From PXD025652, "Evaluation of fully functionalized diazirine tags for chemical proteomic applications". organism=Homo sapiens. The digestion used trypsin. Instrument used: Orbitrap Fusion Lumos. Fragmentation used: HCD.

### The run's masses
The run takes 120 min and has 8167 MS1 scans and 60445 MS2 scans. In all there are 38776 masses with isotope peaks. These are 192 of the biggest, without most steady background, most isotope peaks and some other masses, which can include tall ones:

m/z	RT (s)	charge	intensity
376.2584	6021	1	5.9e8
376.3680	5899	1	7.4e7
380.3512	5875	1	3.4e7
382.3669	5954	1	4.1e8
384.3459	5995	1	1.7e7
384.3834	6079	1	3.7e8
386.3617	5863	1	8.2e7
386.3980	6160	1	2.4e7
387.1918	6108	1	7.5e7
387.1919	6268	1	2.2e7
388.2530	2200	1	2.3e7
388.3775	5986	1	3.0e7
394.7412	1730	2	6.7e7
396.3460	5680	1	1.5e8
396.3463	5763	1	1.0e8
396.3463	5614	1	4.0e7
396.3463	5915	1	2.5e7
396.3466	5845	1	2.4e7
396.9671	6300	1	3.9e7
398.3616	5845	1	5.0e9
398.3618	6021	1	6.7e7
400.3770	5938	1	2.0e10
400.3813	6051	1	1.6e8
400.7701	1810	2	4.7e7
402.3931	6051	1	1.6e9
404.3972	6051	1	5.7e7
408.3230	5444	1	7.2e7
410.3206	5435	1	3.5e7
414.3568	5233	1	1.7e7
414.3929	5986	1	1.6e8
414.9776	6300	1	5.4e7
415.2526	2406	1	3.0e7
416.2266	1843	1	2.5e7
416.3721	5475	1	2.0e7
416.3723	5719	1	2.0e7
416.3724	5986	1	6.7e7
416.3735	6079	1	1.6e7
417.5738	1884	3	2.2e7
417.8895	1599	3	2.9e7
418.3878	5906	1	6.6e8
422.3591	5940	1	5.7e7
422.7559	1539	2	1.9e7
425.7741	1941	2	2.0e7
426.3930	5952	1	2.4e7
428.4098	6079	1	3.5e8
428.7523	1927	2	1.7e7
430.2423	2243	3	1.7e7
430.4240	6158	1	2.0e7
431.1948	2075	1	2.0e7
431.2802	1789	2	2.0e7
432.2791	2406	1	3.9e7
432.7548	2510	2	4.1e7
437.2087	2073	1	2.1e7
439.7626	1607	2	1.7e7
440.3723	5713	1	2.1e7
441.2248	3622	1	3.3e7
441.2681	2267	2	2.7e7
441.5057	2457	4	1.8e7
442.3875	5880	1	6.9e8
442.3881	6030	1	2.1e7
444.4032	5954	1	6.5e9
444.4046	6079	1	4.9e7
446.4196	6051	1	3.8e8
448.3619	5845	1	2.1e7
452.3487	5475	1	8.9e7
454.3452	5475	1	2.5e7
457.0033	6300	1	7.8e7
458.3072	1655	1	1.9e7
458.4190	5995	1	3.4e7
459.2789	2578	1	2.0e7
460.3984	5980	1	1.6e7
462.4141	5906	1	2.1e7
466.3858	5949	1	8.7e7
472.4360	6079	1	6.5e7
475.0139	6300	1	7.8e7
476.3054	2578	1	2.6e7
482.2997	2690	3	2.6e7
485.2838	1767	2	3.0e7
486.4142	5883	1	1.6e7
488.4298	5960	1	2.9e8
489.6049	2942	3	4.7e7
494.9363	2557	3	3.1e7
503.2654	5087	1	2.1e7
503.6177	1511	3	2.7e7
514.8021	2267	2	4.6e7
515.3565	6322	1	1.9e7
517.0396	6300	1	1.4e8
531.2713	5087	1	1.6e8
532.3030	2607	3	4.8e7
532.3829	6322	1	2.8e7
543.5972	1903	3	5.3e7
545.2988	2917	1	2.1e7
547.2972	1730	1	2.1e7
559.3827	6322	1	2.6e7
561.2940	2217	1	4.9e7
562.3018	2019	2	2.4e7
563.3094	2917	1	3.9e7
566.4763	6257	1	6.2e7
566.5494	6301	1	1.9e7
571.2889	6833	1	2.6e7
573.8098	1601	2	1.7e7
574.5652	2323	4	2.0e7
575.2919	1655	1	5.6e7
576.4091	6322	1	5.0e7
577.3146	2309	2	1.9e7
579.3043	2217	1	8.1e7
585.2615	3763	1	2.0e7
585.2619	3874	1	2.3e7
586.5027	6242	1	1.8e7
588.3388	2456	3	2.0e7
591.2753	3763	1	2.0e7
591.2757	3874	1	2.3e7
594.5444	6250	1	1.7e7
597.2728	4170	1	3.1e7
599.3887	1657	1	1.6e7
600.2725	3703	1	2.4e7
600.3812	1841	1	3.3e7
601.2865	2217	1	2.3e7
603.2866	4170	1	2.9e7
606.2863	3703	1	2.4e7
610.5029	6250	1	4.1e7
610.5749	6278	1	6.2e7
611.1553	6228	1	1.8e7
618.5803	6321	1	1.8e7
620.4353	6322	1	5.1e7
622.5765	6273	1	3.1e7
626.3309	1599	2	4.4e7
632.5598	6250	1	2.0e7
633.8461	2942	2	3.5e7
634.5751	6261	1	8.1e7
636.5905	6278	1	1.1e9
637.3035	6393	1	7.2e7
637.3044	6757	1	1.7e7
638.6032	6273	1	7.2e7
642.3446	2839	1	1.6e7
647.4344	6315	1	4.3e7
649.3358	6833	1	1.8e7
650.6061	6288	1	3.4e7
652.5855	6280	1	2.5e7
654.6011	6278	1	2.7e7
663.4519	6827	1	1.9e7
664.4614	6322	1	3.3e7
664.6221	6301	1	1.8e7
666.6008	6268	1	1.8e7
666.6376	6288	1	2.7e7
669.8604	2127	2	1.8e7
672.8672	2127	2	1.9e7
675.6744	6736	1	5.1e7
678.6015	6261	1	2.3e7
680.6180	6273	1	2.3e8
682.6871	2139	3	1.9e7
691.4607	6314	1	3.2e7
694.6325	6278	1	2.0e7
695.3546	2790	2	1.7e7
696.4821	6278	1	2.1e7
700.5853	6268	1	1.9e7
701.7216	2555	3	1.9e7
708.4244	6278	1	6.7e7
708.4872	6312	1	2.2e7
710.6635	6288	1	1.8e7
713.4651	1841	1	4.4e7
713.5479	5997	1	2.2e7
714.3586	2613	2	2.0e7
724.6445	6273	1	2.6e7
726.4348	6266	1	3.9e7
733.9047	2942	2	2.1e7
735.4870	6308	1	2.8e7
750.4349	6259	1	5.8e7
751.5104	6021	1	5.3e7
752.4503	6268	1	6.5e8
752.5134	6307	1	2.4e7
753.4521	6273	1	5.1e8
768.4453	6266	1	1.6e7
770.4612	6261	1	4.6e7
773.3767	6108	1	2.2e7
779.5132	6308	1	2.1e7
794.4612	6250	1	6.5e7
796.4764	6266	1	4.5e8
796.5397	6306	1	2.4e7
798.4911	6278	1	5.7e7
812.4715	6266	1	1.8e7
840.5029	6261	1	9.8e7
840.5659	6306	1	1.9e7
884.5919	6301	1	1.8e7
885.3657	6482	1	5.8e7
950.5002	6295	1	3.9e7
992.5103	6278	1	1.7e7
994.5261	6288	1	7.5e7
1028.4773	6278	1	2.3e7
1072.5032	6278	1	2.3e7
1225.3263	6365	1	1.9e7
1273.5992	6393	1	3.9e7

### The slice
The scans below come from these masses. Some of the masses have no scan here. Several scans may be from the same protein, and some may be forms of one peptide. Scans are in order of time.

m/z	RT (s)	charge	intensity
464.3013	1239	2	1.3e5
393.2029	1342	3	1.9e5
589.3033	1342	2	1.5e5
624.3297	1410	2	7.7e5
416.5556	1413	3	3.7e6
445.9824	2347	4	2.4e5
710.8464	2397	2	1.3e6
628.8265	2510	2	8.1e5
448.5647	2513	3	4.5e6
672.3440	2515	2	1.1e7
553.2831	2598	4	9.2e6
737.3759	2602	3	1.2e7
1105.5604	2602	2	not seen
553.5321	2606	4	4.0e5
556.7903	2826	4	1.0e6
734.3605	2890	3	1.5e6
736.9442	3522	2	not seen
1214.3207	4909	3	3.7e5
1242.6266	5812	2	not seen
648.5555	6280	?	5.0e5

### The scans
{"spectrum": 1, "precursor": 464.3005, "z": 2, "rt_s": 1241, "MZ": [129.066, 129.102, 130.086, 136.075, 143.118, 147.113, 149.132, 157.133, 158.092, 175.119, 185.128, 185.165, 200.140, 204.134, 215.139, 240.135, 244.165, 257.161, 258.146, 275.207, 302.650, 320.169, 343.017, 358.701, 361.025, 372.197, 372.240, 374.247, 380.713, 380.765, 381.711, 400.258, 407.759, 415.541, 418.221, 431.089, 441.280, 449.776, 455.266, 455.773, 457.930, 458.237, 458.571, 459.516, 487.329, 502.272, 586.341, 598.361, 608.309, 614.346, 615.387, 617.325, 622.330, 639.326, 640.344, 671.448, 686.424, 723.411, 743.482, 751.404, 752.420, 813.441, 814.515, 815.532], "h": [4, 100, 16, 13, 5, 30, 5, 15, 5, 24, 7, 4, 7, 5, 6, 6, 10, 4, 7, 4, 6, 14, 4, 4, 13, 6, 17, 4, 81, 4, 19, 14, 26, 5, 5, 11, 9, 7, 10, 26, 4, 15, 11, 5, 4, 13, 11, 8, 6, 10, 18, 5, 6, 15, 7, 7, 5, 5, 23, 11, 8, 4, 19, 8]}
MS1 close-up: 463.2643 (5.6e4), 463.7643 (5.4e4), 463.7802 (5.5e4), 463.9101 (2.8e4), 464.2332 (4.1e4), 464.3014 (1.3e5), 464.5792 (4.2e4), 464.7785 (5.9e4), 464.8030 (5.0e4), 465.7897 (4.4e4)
Matched peaks: y1+ +K 147.113 | y3+ +VQ 374.247 | y4+ +I 487.329 | y4++ 244.165 | y5+ +Q 615.387 | y6+ +K 743.482 | y6++ 372.240 | y7+ +A 814.515 | y7++ 407.759 | b2+ +IA 185.128 | b4+ +KQ 441.280 | y1-H2O+ 129.102 | y1-NH3+ 130.086 | y2-H2O+ 257.161 | y2-NH3+ 258.146 | y5-NH3+ 598.361 | a2+ 157.133
Suggested sequence: IAKQIVQK
Certainty: very high
Lower-ranked matches: nothing close

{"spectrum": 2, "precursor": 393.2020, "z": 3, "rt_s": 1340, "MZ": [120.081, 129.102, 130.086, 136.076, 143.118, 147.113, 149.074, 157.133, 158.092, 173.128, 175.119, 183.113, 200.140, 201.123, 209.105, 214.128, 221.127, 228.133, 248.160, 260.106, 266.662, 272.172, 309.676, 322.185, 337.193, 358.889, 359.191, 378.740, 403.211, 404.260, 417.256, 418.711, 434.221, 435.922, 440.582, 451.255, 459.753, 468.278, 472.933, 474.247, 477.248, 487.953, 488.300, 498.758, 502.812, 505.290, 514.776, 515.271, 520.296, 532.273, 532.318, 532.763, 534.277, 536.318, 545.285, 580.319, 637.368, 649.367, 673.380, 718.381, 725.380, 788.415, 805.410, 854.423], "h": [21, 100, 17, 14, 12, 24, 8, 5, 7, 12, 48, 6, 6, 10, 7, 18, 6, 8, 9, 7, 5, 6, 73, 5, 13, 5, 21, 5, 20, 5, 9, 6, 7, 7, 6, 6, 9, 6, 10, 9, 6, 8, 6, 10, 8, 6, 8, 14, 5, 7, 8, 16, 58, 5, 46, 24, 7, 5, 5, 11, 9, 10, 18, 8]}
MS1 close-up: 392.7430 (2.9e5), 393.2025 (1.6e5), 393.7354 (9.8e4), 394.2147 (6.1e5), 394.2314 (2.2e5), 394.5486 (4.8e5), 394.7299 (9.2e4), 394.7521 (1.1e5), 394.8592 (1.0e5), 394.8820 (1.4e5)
Matched peaks: y1+ +R 175.119 | y3+ +KT 404.260 | y5+ +GA 532.318 | y5++ 266.662 | y7+ +GE 718.381 | y8+ +S 805.410 | y8++ 403.211 | y9++ +L 459.753 | b2+ +MQ 260.106 | y1-NH3+ 158.092 | y10-H2O++ 514.776 | y10-NH3++ 515.271
Suggested sequence: MQLSGEGAKTR
Certainty: very high
Lower-ranked matches: nothing close

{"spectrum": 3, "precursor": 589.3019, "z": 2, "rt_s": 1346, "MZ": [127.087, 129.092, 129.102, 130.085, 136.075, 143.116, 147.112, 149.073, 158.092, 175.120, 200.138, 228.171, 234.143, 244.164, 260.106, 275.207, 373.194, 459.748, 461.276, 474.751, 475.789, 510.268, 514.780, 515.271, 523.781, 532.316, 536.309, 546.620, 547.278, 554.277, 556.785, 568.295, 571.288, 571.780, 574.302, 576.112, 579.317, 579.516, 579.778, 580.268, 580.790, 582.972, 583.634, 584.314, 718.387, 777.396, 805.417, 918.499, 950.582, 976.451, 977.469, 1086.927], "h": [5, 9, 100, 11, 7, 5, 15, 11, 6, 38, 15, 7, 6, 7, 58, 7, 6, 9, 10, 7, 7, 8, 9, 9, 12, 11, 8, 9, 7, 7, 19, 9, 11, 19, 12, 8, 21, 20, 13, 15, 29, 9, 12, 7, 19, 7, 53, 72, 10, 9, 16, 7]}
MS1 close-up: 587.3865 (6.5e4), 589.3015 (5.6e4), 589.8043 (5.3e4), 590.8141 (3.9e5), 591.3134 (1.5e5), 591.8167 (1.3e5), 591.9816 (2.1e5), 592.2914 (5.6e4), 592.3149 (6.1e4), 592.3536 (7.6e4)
Same neutral mass as scan 2, at another charge and at about the same time. Shared peaks include scan 2's b2+, y1+, y5+, y7+, y8+ and y9++.
Matched peaks: y1+ +R 175.120 | y5+ 532.316 | y7+ +GE 718.387 | y8+ +S 805.417 | y9+ +L 918.499 | y9++ 459.748 | y10++ +Q 523.781 | b2+ +MQ 260.106 | b3+ +L 373.194 | y1-NH3+ 158.092 | y10-H2O++ 514.780 | y10-NH3++ 515.271 | precursor-NH3++ 580.790 | internal AK 200.138
Suggested sequence: MQLSGEGAKTR
Certainty: very high
Lower-ranked matches: nothing close

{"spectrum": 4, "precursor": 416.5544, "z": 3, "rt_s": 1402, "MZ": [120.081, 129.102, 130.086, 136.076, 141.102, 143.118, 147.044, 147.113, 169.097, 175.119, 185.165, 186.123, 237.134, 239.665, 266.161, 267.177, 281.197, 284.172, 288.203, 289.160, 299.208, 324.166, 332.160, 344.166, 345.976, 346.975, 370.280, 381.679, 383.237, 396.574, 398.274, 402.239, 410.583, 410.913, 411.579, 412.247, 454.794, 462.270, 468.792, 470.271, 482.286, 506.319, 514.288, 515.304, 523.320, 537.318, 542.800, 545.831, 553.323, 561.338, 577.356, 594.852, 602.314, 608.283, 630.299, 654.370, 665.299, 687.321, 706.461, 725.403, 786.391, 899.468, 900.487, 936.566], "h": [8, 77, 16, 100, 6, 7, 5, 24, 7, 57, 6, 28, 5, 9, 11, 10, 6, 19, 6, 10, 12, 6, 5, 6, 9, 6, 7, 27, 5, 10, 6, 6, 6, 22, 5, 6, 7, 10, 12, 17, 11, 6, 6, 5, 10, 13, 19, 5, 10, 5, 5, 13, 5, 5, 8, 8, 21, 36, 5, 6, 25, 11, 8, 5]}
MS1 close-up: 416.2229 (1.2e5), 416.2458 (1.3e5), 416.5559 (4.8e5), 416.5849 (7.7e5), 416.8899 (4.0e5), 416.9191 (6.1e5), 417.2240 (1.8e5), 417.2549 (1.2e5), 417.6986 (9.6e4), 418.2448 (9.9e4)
Matched peaks: y1+ +K 147.113 | y2+ +H 284.172 | y3+ +V 383.237 | y4+ +S 470.271 | y5+ +C[+57.0215] 630.299 | y6+ +G 687.321 | y6++ 344.166 | y7+ +V 786.391 | y8+ +I 899.468 | y9++ +K 514.288 | y10++ +G 542.800 | b4+ 462.270 | b5+ +V 561.338 | y1-H2O+ 129.102 | y1-NH3+ 130.086 | y2-H2O+ 266.161 | b3-NH3+ 332.160 | internal GKI 299.208 | internal SVH 324.166 | internal GKIV 398.274 | immonium Y 136.076
Suggested sequence: YGKIVGC[+57.0215]SVHK
Certainty: very high
Lower-ranked matches: nothing close
Looks chimeric with: RRPIATAGLHR (3+, m/z 416.58): y1+ 175.119 | y4+ 482.286 | y5+ 553.323 | y6+ 654.370 | y7+ 725.403 | b9+ 936.566

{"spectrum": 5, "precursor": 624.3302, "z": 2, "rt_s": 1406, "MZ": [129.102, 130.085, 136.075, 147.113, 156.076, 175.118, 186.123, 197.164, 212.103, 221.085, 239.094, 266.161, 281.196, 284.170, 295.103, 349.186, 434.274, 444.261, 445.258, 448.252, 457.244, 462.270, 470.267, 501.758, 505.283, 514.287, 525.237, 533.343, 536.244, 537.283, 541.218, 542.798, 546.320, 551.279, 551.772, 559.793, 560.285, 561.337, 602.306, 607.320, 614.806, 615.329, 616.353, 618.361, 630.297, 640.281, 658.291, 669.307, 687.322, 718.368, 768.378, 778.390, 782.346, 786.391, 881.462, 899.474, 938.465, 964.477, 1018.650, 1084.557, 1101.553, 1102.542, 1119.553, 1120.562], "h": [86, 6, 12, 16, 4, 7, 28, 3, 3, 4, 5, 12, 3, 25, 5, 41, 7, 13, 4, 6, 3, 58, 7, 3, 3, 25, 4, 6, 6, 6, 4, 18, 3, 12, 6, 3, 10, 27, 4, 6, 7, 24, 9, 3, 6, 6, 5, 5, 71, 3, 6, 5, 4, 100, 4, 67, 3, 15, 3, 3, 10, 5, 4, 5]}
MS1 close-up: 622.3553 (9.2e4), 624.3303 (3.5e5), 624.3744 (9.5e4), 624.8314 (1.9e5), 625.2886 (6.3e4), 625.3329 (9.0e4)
Same neutral mass as scan 4, at another charge and at about the same time. Shared peaks include scan 4's y2+, y4+, y5+, y6+, y7+, y8+, y9++ and y10++.
Matched peaks: y1+ +K 147.113 | y2+ +H 284.170 | y4+ +SV 470.267 | y5+ +C[+57.0215] 630.297 | y6+ +G 687.322 | y7+ +V 786.391 | y8+ +I 899.474 | y9++ +K 514.287 | y10++ +G 542.798 | b3+ +YGK 349.186 | b4+ +I 462.270 | b5+ +V 561.337 | b6+ +G 618.361 | b7+ +C[+57.0215] 778.390 | b9+ +SV 964.477 | b10+ +H 1101.553 | b10++ 551.279 | y1-H2O+ 129.102 | y1-NH3+ 130.085 | y2-H2O+ 266.161 | y6-H2O+ 669.307 | y7-H2O+ 768.378 | y8-H2O+ 881.462 | y9-H2O++ 505.283 | b4-H2O+ 444.261 | a4+ 434.274 | a5+ 533.343 | precursor-H2O++ 615.329 | internal GK 186.123 | immonium Y 136.075
Suggested sequence: YGKIVGC[+57.0215]SVHK
Certainty: very high
Lower-ranked matches: nothing close

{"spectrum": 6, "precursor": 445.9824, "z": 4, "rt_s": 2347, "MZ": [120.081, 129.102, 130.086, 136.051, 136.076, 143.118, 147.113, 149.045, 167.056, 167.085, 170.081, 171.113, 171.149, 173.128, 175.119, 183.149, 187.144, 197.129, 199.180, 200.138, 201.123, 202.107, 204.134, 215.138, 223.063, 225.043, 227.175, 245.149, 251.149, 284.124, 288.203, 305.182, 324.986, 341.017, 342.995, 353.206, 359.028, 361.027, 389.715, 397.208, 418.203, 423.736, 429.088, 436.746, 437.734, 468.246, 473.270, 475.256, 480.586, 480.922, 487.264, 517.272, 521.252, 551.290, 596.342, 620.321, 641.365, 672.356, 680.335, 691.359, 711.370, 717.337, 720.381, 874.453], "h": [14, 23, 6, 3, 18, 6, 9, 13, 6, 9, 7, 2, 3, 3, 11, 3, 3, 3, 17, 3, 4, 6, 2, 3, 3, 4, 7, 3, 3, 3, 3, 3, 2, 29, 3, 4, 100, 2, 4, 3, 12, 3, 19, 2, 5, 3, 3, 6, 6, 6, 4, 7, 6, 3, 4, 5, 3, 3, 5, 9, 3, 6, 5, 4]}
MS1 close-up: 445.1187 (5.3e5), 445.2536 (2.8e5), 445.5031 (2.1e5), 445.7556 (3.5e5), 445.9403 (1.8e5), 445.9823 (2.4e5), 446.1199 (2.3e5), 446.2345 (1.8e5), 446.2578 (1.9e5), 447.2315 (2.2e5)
Matched peaks: y1+ +R 175.119 | y3+ +NE 418.203 | y4+ +V 517.272 | y5+ +Y 680.335 | b8+ 874.453 | b8++ 437.734 | b9++ +V 487.264 | b10++ +Q 551.290 | y12-H2O++ 720.381 | immonium F 120.081 | immonium Y 136.076
Suggested sequence: SVHKGFAFVQYVNER
Certainty: high
Lower-ranked matches: nothing close

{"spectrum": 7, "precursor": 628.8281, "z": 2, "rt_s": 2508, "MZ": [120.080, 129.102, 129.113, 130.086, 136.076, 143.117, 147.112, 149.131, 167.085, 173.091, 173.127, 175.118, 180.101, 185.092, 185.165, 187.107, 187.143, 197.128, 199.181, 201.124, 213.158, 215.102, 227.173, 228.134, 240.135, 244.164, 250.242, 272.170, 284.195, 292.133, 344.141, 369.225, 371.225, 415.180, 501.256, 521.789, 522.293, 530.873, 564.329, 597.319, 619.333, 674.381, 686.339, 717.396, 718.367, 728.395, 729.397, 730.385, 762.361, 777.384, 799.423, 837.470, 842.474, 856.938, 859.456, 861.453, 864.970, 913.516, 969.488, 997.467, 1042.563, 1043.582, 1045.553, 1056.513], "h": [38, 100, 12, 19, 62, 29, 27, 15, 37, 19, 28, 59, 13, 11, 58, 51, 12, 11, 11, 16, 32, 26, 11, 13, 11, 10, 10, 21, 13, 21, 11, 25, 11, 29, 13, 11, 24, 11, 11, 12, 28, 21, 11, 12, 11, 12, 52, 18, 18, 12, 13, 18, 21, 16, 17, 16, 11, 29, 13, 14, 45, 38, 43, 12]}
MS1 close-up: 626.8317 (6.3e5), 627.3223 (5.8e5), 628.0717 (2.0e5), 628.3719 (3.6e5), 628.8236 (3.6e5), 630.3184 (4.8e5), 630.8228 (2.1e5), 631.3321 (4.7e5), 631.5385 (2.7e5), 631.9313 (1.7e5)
Matched peaks: y1+ +K 147.112 | y6+ 729.397 | y7+ +I 842.474 | y8+ +A 913.516 | y9+ +E 1042.563 | y9++ 521.789 | b2+ +DV 215.102 | b3+ +E 344.141 | b4+ +A 415.180 | b7+ +IFS 762.361 | y1-H2O+ 129.102 | y1-NH3+ 130.086 | a2+ 187.107 | immonium F 120.080 | immonium Y 136.076
Suggested sequence: DVEAIFSKYGK
Certainty: very high
Lower-ranked matches: nothing close

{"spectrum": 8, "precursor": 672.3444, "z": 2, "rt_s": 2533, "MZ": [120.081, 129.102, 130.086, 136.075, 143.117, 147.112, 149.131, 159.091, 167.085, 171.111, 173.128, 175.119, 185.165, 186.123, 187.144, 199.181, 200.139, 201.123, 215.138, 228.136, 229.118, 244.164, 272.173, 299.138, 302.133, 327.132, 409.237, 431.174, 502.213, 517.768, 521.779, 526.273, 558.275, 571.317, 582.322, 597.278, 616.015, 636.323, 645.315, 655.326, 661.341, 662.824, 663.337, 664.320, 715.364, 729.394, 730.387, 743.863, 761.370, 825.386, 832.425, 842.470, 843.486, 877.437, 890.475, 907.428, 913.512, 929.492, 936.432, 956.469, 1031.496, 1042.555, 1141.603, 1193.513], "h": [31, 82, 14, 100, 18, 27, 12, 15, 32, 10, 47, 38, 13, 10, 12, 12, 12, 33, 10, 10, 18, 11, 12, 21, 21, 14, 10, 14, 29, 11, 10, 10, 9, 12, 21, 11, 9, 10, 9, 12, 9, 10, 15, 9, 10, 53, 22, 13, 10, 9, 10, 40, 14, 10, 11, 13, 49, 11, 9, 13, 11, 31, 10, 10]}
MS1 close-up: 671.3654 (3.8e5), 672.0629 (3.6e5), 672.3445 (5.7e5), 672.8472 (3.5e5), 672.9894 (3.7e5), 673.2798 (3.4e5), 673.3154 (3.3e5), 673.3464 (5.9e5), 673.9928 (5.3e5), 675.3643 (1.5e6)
Relative to scan 7, the neutral mass is about 87.03 Da heavier. Recurring here: that scan's y1+, y6+, y7+, y8+, y9+ and y9++. Moved by the same mass: scan 7's b2+ to 302.133 (b3+ here), b3+ to 431.174 (b4+ here), b4+ to 502.213 (b5+ here).
Matched peaks: y1+ +K 147.112 | y5+ 582.322 | y6+ +F 729.394 | y7+ +I 842.470 | y8+ +A 913.512 | y9+ +E 1042.555 | y9++ 521.779 | y10+ +V 1141.603 | y10++ 571.317 | b3+ +SDV 302.133 | b4+ +E 431.174 | b5+ +A 502.213 | y1-H2O+ 129.102 | y1-NH3+ 130.086 | y2-H2O+ 186.123 | b6-H2O+ 597.278 | precursor-H2O++ 663.337 | internal VE-CO 201.123 | internal VE 229.118 | immonium F 120.081 | immonium Y 136.075
Suggested sequence: SDVEAIFSKYGK
Certainty: very high
Lower-ranked matches: nothing close

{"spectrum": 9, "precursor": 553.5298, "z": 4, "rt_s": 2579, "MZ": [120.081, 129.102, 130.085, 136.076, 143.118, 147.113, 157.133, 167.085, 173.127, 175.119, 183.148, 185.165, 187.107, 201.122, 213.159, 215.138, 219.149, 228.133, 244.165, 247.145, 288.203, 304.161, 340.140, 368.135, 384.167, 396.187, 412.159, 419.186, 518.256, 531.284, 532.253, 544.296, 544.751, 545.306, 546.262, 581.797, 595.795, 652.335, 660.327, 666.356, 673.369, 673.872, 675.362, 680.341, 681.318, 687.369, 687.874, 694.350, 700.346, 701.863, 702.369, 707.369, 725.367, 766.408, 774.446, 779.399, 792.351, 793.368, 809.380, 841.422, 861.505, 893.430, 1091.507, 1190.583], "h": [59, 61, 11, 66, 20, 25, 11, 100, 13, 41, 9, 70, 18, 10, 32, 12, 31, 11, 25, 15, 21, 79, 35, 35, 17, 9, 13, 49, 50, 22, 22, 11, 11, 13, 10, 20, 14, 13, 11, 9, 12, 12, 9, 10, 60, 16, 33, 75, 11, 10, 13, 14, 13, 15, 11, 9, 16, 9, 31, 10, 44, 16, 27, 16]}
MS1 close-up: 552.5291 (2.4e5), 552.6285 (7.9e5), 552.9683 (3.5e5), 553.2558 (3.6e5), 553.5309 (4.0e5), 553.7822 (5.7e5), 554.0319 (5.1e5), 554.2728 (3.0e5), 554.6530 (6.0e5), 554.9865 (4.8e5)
Matched peaks: y1+ +R 175.119 | y2+ +E 304.161 | y3+ +N[+0.9840] 419.186 | y4+ +V 518.256 | y5+ +Y 681.318 | y6+ +Q 809.380 | b2+ +IV 213.159 | b12++ 652.335 | b13++ +V 701.863 | y6-NH3+ 792.351 | y6-H2O++ 396.187 | a2+ 185.165 | immonium F 120.081 | immonium Y 136.076 | b13++ isotope 702.369
Suggested sequence: IVGC[+57.0215]SVHKGFAFVQYVN[+0.9840]ER
Certainty: high
Lower-ranked matches: nothing close

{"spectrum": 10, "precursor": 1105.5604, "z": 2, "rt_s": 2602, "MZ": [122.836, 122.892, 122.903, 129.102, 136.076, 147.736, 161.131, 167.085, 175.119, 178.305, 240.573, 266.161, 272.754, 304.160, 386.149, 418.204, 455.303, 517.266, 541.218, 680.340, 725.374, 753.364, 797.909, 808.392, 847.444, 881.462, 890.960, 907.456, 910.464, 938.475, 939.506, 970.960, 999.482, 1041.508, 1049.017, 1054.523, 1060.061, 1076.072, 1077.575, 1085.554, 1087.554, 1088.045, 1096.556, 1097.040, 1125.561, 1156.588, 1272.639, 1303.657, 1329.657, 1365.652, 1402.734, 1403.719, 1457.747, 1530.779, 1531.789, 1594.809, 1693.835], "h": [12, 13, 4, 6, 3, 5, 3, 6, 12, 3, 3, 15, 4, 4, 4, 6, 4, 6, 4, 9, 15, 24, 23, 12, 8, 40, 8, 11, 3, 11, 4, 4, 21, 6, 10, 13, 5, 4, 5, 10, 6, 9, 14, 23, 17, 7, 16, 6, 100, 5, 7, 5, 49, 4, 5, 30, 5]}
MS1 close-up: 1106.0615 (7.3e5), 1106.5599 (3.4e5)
Compared with scan 9, this peptide measures about 0.98 Da lighter. Recurring here: scan 9's y1+ and y2+. Moved by the same mass: that scan's y3+ to 418.204, y4+ to 517.266, y5+ to 680.340, y6+ to 808.392.
Matched peaks: y1+ +R 175.119 | y2+ +E 304.160 | y3+ +N 418.204 | y4+ +V 517.266 | y5+ +Y 680.340 | y6+ +Q 808.392 | y7+ +V 907.456 | y8+ +F 1054.523 | y9+ +A 1125.561 | y10+ +F 1272.639 | y11+ +G 1329.657 | y12+ +K 1457.747 | y13+ +H 1594.809 | y13++ 797.909 | y15++ +SV 890.960 | y16++ +C[+57.0215] 970.960 | y17++ +G 999.482 | y18++ +V 1049.017 | b7+ 753.364 | b8+ +K 881.462 | b9+ +G 938.475 | b10+ +F 1085.554 | b11+ +A 1156.588 | b12+ +F 1303.657 | b13+ +V 1402.734 | b14+ +Q 1530.779 | b15+ +Y 1693.835 | a7+ 725.374 | precursor-H2O++ 1096.556 | precursor-NH3++ 1097.040 | internal HK 266.161 | immonium Y 136.076 | b14+ isotope 1531.789
Suggested sequence: IVGC[+57.0215]SVHKGFAFVQYVNER
Certainty: very high
Lower-ranked matches: nothing close

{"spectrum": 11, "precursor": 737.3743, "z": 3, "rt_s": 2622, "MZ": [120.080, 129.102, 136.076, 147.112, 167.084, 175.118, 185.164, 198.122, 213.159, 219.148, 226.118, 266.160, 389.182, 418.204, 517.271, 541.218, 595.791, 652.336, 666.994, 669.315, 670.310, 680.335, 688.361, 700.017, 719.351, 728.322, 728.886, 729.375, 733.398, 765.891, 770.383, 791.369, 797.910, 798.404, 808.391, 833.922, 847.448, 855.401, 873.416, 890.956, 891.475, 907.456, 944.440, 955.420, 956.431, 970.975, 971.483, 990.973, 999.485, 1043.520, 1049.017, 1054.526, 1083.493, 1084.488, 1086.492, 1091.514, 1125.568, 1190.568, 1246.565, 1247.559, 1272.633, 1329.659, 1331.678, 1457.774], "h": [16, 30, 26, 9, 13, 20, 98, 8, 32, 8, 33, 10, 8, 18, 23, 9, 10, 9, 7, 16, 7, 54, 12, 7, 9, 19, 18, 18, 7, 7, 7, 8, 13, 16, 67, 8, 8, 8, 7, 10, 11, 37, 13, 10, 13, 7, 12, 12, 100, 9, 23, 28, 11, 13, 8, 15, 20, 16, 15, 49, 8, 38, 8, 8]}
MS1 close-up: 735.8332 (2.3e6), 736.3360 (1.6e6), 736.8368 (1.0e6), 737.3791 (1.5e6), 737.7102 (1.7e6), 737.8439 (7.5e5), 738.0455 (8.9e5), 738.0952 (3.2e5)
The same neutral mass as scan 10, at another charge and at about the same time. Recurring here: scan 10's y9+, y10+, y11+, y13++, y15++, y16++, y17++ and y18++.
Matched peaks: y1+ +R 175.118 | y3+ +NE 418.204 | y4+ +V 517.271 | y5+ +Y 680.335 | y6+ +Q 808.391 | y7+ +V 907.456 | y8+ +F 1054.526 | y9+ +A 1125.568 | y10+ +F 1272.633 | y11+ +G 1329.659 | y12++ +K 729.375 | y13++ +H 797.910 | y14++ +V 847.448 | y15++ +S 890.956 | y16++ +C[+57.0215] 970.975 | y17++ +G 999.485 | y18++ +V 1049.017 | b2+ +IV 213.159 | b12++ 652.336 | b14++ +VQ 765.891 | y6-NH3+ 791.369 | y17-NH3++ 990.973 | a2+ 185.164 | internal HK 266.160 | immonium F 120.080 | immonium Y 136.076 | y16++ isotope 971.483
Suggested sequence: IVGC[+57.0215]SVHKGFAFVQYVNER
Certainty: very high
Lower-ranked matches: nothing close

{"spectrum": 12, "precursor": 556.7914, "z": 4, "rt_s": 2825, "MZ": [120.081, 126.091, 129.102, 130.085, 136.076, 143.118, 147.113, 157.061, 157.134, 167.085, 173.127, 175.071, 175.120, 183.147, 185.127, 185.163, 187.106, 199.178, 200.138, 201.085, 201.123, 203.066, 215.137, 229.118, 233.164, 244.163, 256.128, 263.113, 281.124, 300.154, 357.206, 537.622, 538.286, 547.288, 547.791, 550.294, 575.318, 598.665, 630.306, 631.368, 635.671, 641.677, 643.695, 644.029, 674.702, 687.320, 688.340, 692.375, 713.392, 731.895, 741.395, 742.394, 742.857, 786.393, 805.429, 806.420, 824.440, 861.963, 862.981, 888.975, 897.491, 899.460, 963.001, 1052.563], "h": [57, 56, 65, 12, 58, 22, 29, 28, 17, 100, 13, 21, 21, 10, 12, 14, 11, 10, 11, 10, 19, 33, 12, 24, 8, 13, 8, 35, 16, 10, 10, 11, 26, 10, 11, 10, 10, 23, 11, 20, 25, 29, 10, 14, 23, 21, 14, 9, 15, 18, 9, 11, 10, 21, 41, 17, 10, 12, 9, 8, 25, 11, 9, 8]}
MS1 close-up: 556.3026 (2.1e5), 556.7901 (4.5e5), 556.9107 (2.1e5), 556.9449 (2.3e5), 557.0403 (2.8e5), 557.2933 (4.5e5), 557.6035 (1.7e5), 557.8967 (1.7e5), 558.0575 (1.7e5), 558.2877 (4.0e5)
Relative to scan 5, the neutral mass is about 976.49 Da heavier. The peaks in common include that scan's y1+, y5+, y6+, y7+ and y8+.
Matched peaks: y1+ +K 147.113 | y5+ 630.306 | y6+ +G 687.320 | y7+ +V 786.393 | y8+ +I 899.460 | y13++ 731.895 | y14++ +F 805.429 | y15++ +I 861.963 | y16++ +A 897.491 | y16+++ 598.665 | y17+++ +E 641.677 | y18+++ +V 674.702 | b2+ +SD 203.066 | y1-H2O+ 129.102 | y1-NH3+ 130.085 | y16-NH3++ 888.975 | a2+ 175.071 | internal VEA 300.154 | immonium F 120.081 | immonium Y 136.076
Suggested sequence: SDVEAIFSKYGKIVGC[+57.0215]SVHK
Certainty: very high
Lower-ranked matches: nothing close

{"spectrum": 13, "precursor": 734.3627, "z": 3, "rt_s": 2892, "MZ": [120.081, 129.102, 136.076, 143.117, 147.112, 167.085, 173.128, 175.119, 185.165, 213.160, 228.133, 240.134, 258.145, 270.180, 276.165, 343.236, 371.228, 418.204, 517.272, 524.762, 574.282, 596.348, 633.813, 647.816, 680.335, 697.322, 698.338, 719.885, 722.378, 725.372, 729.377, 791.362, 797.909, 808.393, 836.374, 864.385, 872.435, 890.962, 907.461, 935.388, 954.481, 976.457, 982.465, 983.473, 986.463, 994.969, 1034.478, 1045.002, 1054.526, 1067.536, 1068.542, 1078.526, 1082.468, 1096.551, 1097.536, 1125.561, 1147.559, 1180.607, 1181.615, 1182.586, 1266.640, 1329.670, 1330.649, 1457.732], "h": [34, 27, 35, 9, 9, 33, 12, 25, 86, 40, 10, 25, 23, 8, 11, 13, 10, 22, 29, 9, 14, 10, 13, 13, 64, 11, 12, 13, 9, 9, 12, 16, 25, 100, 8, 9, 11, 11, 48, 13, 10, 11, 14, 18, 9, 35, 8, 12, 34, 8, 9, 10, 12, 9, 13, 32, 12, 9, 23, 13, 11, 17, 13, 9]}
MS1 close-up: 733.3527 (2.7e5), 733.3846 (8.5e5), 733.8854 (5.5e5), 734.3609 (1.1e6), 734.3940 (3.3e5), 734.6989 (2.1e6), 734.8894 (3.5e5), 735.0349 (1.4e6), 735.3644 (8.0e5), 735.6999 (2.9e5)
Compared with scan 11, the neutral mass is about 9.03 Da lighter. Shared peaks include scan 11's y6+, y7+, y8+, y9+, y11+, y12++, y13++ and y15++. Moved by the same mass, divided by the ion's charge: that scan's b12++ to 647.816, y17++ to 994.969.
Matched peaks: y1+ +R 175.119 | y3+ +NE 418.204 | y4+ +V 517.272 | y5+ +Y 680.335 | y6+ +Q 808.393 | y7+ +V 907.461 | y8+ +F 1054.526 | y9+ +A 1125.561 | y11+ +GF 1329.670 | y12++ +K 729.377 | y13++ +H 797.909 | y15++ +SV 890.962 | y17++ +GC[+47.9847] 994.969 | b2+ +IV 213.160 | b3+ +G 270.180 | b8+ 872.435 | b11+ +GFA 1147.559 | b11++ 574.282 | b12++ +F 647.816 | y6-NH3+ 791.362 | y17-NH3++ 986.463 | a2+ 185.165 | internal VQ 228.133 | immonium F 120.081 | immonium Y 136.076
Suggested sequence: IVGC[+47.9847]SVHKGFAFVQYVNER
Certainty: high
Lower-ranked matches: nothing close

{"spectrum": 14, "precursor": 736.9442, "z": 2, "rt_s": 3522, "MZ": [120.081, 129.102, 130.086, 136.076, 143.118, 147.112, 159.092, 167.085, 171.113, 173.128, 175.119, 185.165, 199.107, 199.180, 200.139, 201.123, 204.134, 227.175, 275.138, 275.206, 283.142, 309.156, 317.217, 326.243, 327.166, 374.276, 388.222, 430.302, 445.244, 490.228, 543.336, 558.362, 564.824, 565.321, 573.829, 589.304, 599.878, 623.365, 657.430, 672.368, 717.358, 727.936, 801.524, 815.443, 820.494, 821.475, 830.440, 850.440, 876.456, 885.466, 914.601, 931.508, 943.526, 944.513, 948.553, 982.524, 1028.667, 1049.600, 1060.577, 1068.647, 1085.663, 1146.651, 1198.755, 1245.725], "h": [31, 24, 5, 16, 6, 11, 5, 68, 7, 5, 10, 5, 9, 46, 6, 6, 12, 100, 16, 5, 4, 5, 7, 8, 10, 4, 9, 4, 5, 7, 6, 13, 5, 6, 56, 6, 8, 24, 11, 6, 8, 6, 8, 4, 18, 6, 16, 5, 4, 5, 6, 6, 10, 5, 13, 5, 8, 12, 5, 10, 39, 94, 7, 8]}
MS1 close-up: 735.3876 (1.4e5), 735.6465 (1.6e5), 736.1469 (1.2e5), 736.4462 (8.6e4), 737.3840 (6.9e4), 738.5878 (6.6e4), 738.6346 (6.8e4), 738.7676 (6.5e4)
Matched peaks: y1+ +K 147.112 | y2+ +K 275.206 | y3+ +V 374.276 | y7+ 801.524 | y8+ +L 914.601 | y10+ +GN 1085.663 | y10++ 543.336 | y11+ +I 1198.755 | y11++ 599.878 | b2+ +[+27.9949]-VF 275.138 | b3+ +I 388.222 | b4+ +G 445.244 | b6+ +NL 672.368 | y1-H2O+ 129.102 | y1-NH3+ 130.086 | y10-NH3+ 1068.647 | b9-H2O+ 982.524 | precursor-H2O++ 727.936 | immonium F 120.081
Suggested sequence: [+27.9949]-VFIGNLNTLVVKK
Certainty: moderate
Lower-ranked matches: nothing close
Looks chimeric with: LLVPTQYVGAIIGK (2+, m/z 736.45): y2+ 204.134 | b2+ 227.175 | y3+ 317.217 | b3+ 326.243 | y4+ 430.302 | y6+ 558.362 | y7+ 657.430 | y8+ 820.494 | y9+ 948.553 | y10+ 1049.600 | y11+ 1146.651 | y12+ 1245.725

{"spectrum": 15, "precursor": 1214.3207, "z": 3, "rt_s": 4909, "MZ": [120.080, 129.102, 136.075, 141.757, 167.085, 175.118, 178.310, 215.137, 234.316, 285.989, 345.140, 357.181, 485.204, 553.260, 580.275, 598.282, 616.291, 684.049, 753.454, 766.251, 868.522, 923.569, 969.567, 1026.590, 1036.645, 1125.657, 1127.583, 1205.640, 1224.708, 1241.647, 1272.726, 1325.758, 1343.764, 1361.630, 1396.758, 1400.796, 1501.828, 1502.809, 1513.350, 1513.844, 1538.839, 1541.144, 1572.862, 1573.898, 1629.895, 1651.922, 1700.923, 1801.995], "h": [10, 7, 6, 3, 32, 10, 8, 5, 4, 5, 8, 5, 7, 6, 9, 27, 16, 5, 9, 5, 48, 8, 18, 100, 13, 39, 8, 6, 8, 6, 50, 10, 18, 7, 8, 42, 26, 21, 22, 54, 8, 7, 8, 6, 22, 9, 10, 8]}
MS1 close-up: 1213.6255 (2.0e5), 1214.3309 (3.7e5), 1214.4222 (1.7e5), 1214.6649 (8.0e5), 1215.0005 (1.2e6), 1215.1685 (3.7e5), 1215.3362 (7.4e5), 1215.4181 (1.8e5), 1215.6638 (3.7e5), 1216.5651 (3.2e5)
Matched peaks: y1+ +R 175.118 | y8+ 868.522 | y9+ +T 969.567 | y10+ +G 1026.590 | y11+ +V 1125.657 | y12+ +F 1272.726 | y13+ +A 1343.764 | y14+ +G 1400.796 | y15+ +T 1501.828 | y16+ +A 1572.862 | y17+ +G 1629.895 | y18+ +A 1700.923 | y19+ +T 1801.995 | y31++ 1513.350 | b2+ +LT 215.137 | b7+ 616.291 | b12+ 1127.583 | b16+ 1538.839 | b17+ +I 1651.922 | y7-H2O+ 753.454 | y13-H2O+ 1325.758 | b7-H2O+ 598.282 | internal TGAD 345.140 | immonium F 120.080 | y31++ isotope 1513.844
Suggested sequence: LTGADGTPPGFLLKAVIGMTAGATGAFVGTPAEVALIR
Certainty: high
Lower-ranked matches: nothing close

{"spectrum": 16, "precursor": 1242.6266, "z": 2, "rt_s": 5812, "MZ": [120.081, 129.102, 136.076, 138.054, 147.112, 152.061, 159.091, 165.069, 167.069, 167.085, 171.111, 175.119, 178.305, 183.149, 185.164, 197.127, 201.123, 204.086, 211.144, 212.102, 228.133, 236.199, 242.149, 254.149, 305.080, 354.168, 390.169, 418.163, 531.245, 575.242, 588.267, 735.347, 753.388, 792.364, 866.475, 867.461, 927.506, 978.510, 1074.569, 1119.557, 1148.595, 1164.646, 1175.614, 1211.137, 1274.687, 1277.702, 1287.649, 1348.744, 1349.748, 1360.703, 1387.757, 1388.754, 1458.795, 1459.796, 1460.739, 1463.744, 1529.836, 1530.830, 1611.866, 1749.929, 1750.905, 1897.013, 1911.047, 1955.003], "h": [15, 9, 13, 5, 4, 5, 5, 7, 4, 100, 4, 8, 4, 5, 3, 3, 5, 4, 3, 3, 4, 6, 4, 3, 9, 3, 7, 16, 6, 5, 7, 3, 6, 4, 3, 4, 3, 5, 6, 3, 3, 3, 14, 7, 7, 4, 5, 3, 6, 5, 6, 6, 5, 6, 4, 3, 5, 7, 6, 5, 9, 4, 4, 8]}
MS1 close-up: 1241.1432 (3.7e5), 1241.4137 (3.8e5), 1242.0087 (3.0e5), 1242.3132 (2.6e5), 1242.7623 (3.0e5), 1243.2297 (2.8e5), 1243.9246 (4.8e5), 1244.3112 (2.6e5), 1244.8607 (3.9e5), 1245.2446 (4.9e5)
Matched peaks: y1+ +R 175.119 | y8+ 927.506 | y9+ +F 1074.569 | y10+ +T 1175.614 | y11+ +V 1274.687 | y12+ +L 1387.757 | y13+ +A 1458.795 | y14+ +A 1529.836 | y16+ +GY 1749.929 | y17+ +F 1897.013 | b2+ +[+42.0106]-M[+15.9949]D 305.080 | b3+ +L 418.163 | b4+ +I 531.245 | b5+ +G 588.267 | b6+ +F 735.347 | b7+ +G 792.364 | y16-H2O++ 866.475 | b3-CH4SO+ 354.168 | b17-CH4SO+ 1750.905 | b19-CH4SO+ 1955.003 | a3+ 390.169 | immonium F 120.081 | immonium Y 136.076 | y12+ isotope 1388.754 | y13+ isotope 1459.796 | y14+ isotope 1530.830
Suggested sequence: [+42.0106]-M[+15.9949]DLIGFGYAALVTFGSIFGYKR
Certainty: very high
Lower-ranked matches: nothing close

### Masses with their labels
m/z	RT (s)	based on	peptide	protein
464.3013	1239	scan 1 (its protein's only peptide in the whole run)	IAKQIVQK	UBE2G2 (rests on one peptide)
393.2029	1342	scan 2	MQLSGEGAKTR	SLC25A11
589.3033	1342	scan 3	MQLSGEGAKTR	SLC25A11
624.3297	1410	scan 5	YGKIVGC[+57.0215]SVHK	HNRNPC (or a close relative)
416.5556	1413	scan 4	YGKIVGC[+57.0215]SVHK	HNRNPC (or a close relative)
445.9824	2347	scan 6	SVHKGFAFVQYVNER	HNRNPC
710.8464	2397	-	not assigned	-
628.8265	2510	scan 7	DVEAIFSKYGK	HNRNPC (or a close relative)
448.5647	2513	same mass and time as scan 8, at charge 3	SDVEAIFSKYGK	HNRNPC (or a close relative)
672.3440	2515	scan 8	SDVEAIFSKYGK	HNRNPC (or a close relative)
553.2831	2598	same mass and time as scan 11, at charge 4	IVGC[+57.0215]SVHKGFAFVQYVNER	HNRNPC
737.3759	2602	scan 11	IVGC[+57.0215]SVHKGFAFVQYVNER	HNRNPC
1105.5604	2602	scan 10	IVGC[+57.0215]SVHKGFAFVQYVNER	HNRNPC
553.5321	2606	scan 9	IVGC[+57.0215]SVHKGFAFVQYVN[+0.9840]ER	HNRNPC
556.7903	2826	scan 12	SDVEAIFSKYGKIVGC[+57.0215]SVHK	HNRNPC
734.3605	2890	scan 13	IVGC[+47.9847]SVHKGFAFVQYVNER	HNRNPC
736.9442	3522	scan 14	[+27.9949]-VFIGNLNTLVVKK (uncertain)	HNRNPC (or a close relative), if the peptide is right
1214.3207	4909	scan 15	LTGADGTPPGFLLKAVIGMTAGATGAFVGTPAEVALIR	SLC25A11
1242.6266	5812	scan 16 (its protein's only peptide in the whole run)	[+42.0106]-M[+15.9949]DLIGFGYAALVTFGSIFGYKR	TMEM14A (rests on one peptide)
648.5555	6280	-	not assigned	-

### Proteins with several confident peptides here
- Scans 2, 3 and 15: 2 peptides of Mitochondrial 2-oxoglutarate/malate carrier protein (SLC25A11, Q02978). These scans cover residues 49-59 and 109-146 of its 314 residues.
- Scans 4, 5, 6, 7, 8, 9, 10, 11, 12 and 13: 6 peptides of Heterogeneous nuclear ribonucleoproteins C1/C2 (HNRNPC, P07910). These scans cover residues 31-61 of its 306 residues. 3 of the peptides could also come from a close relative. Scan 14 may belong here too.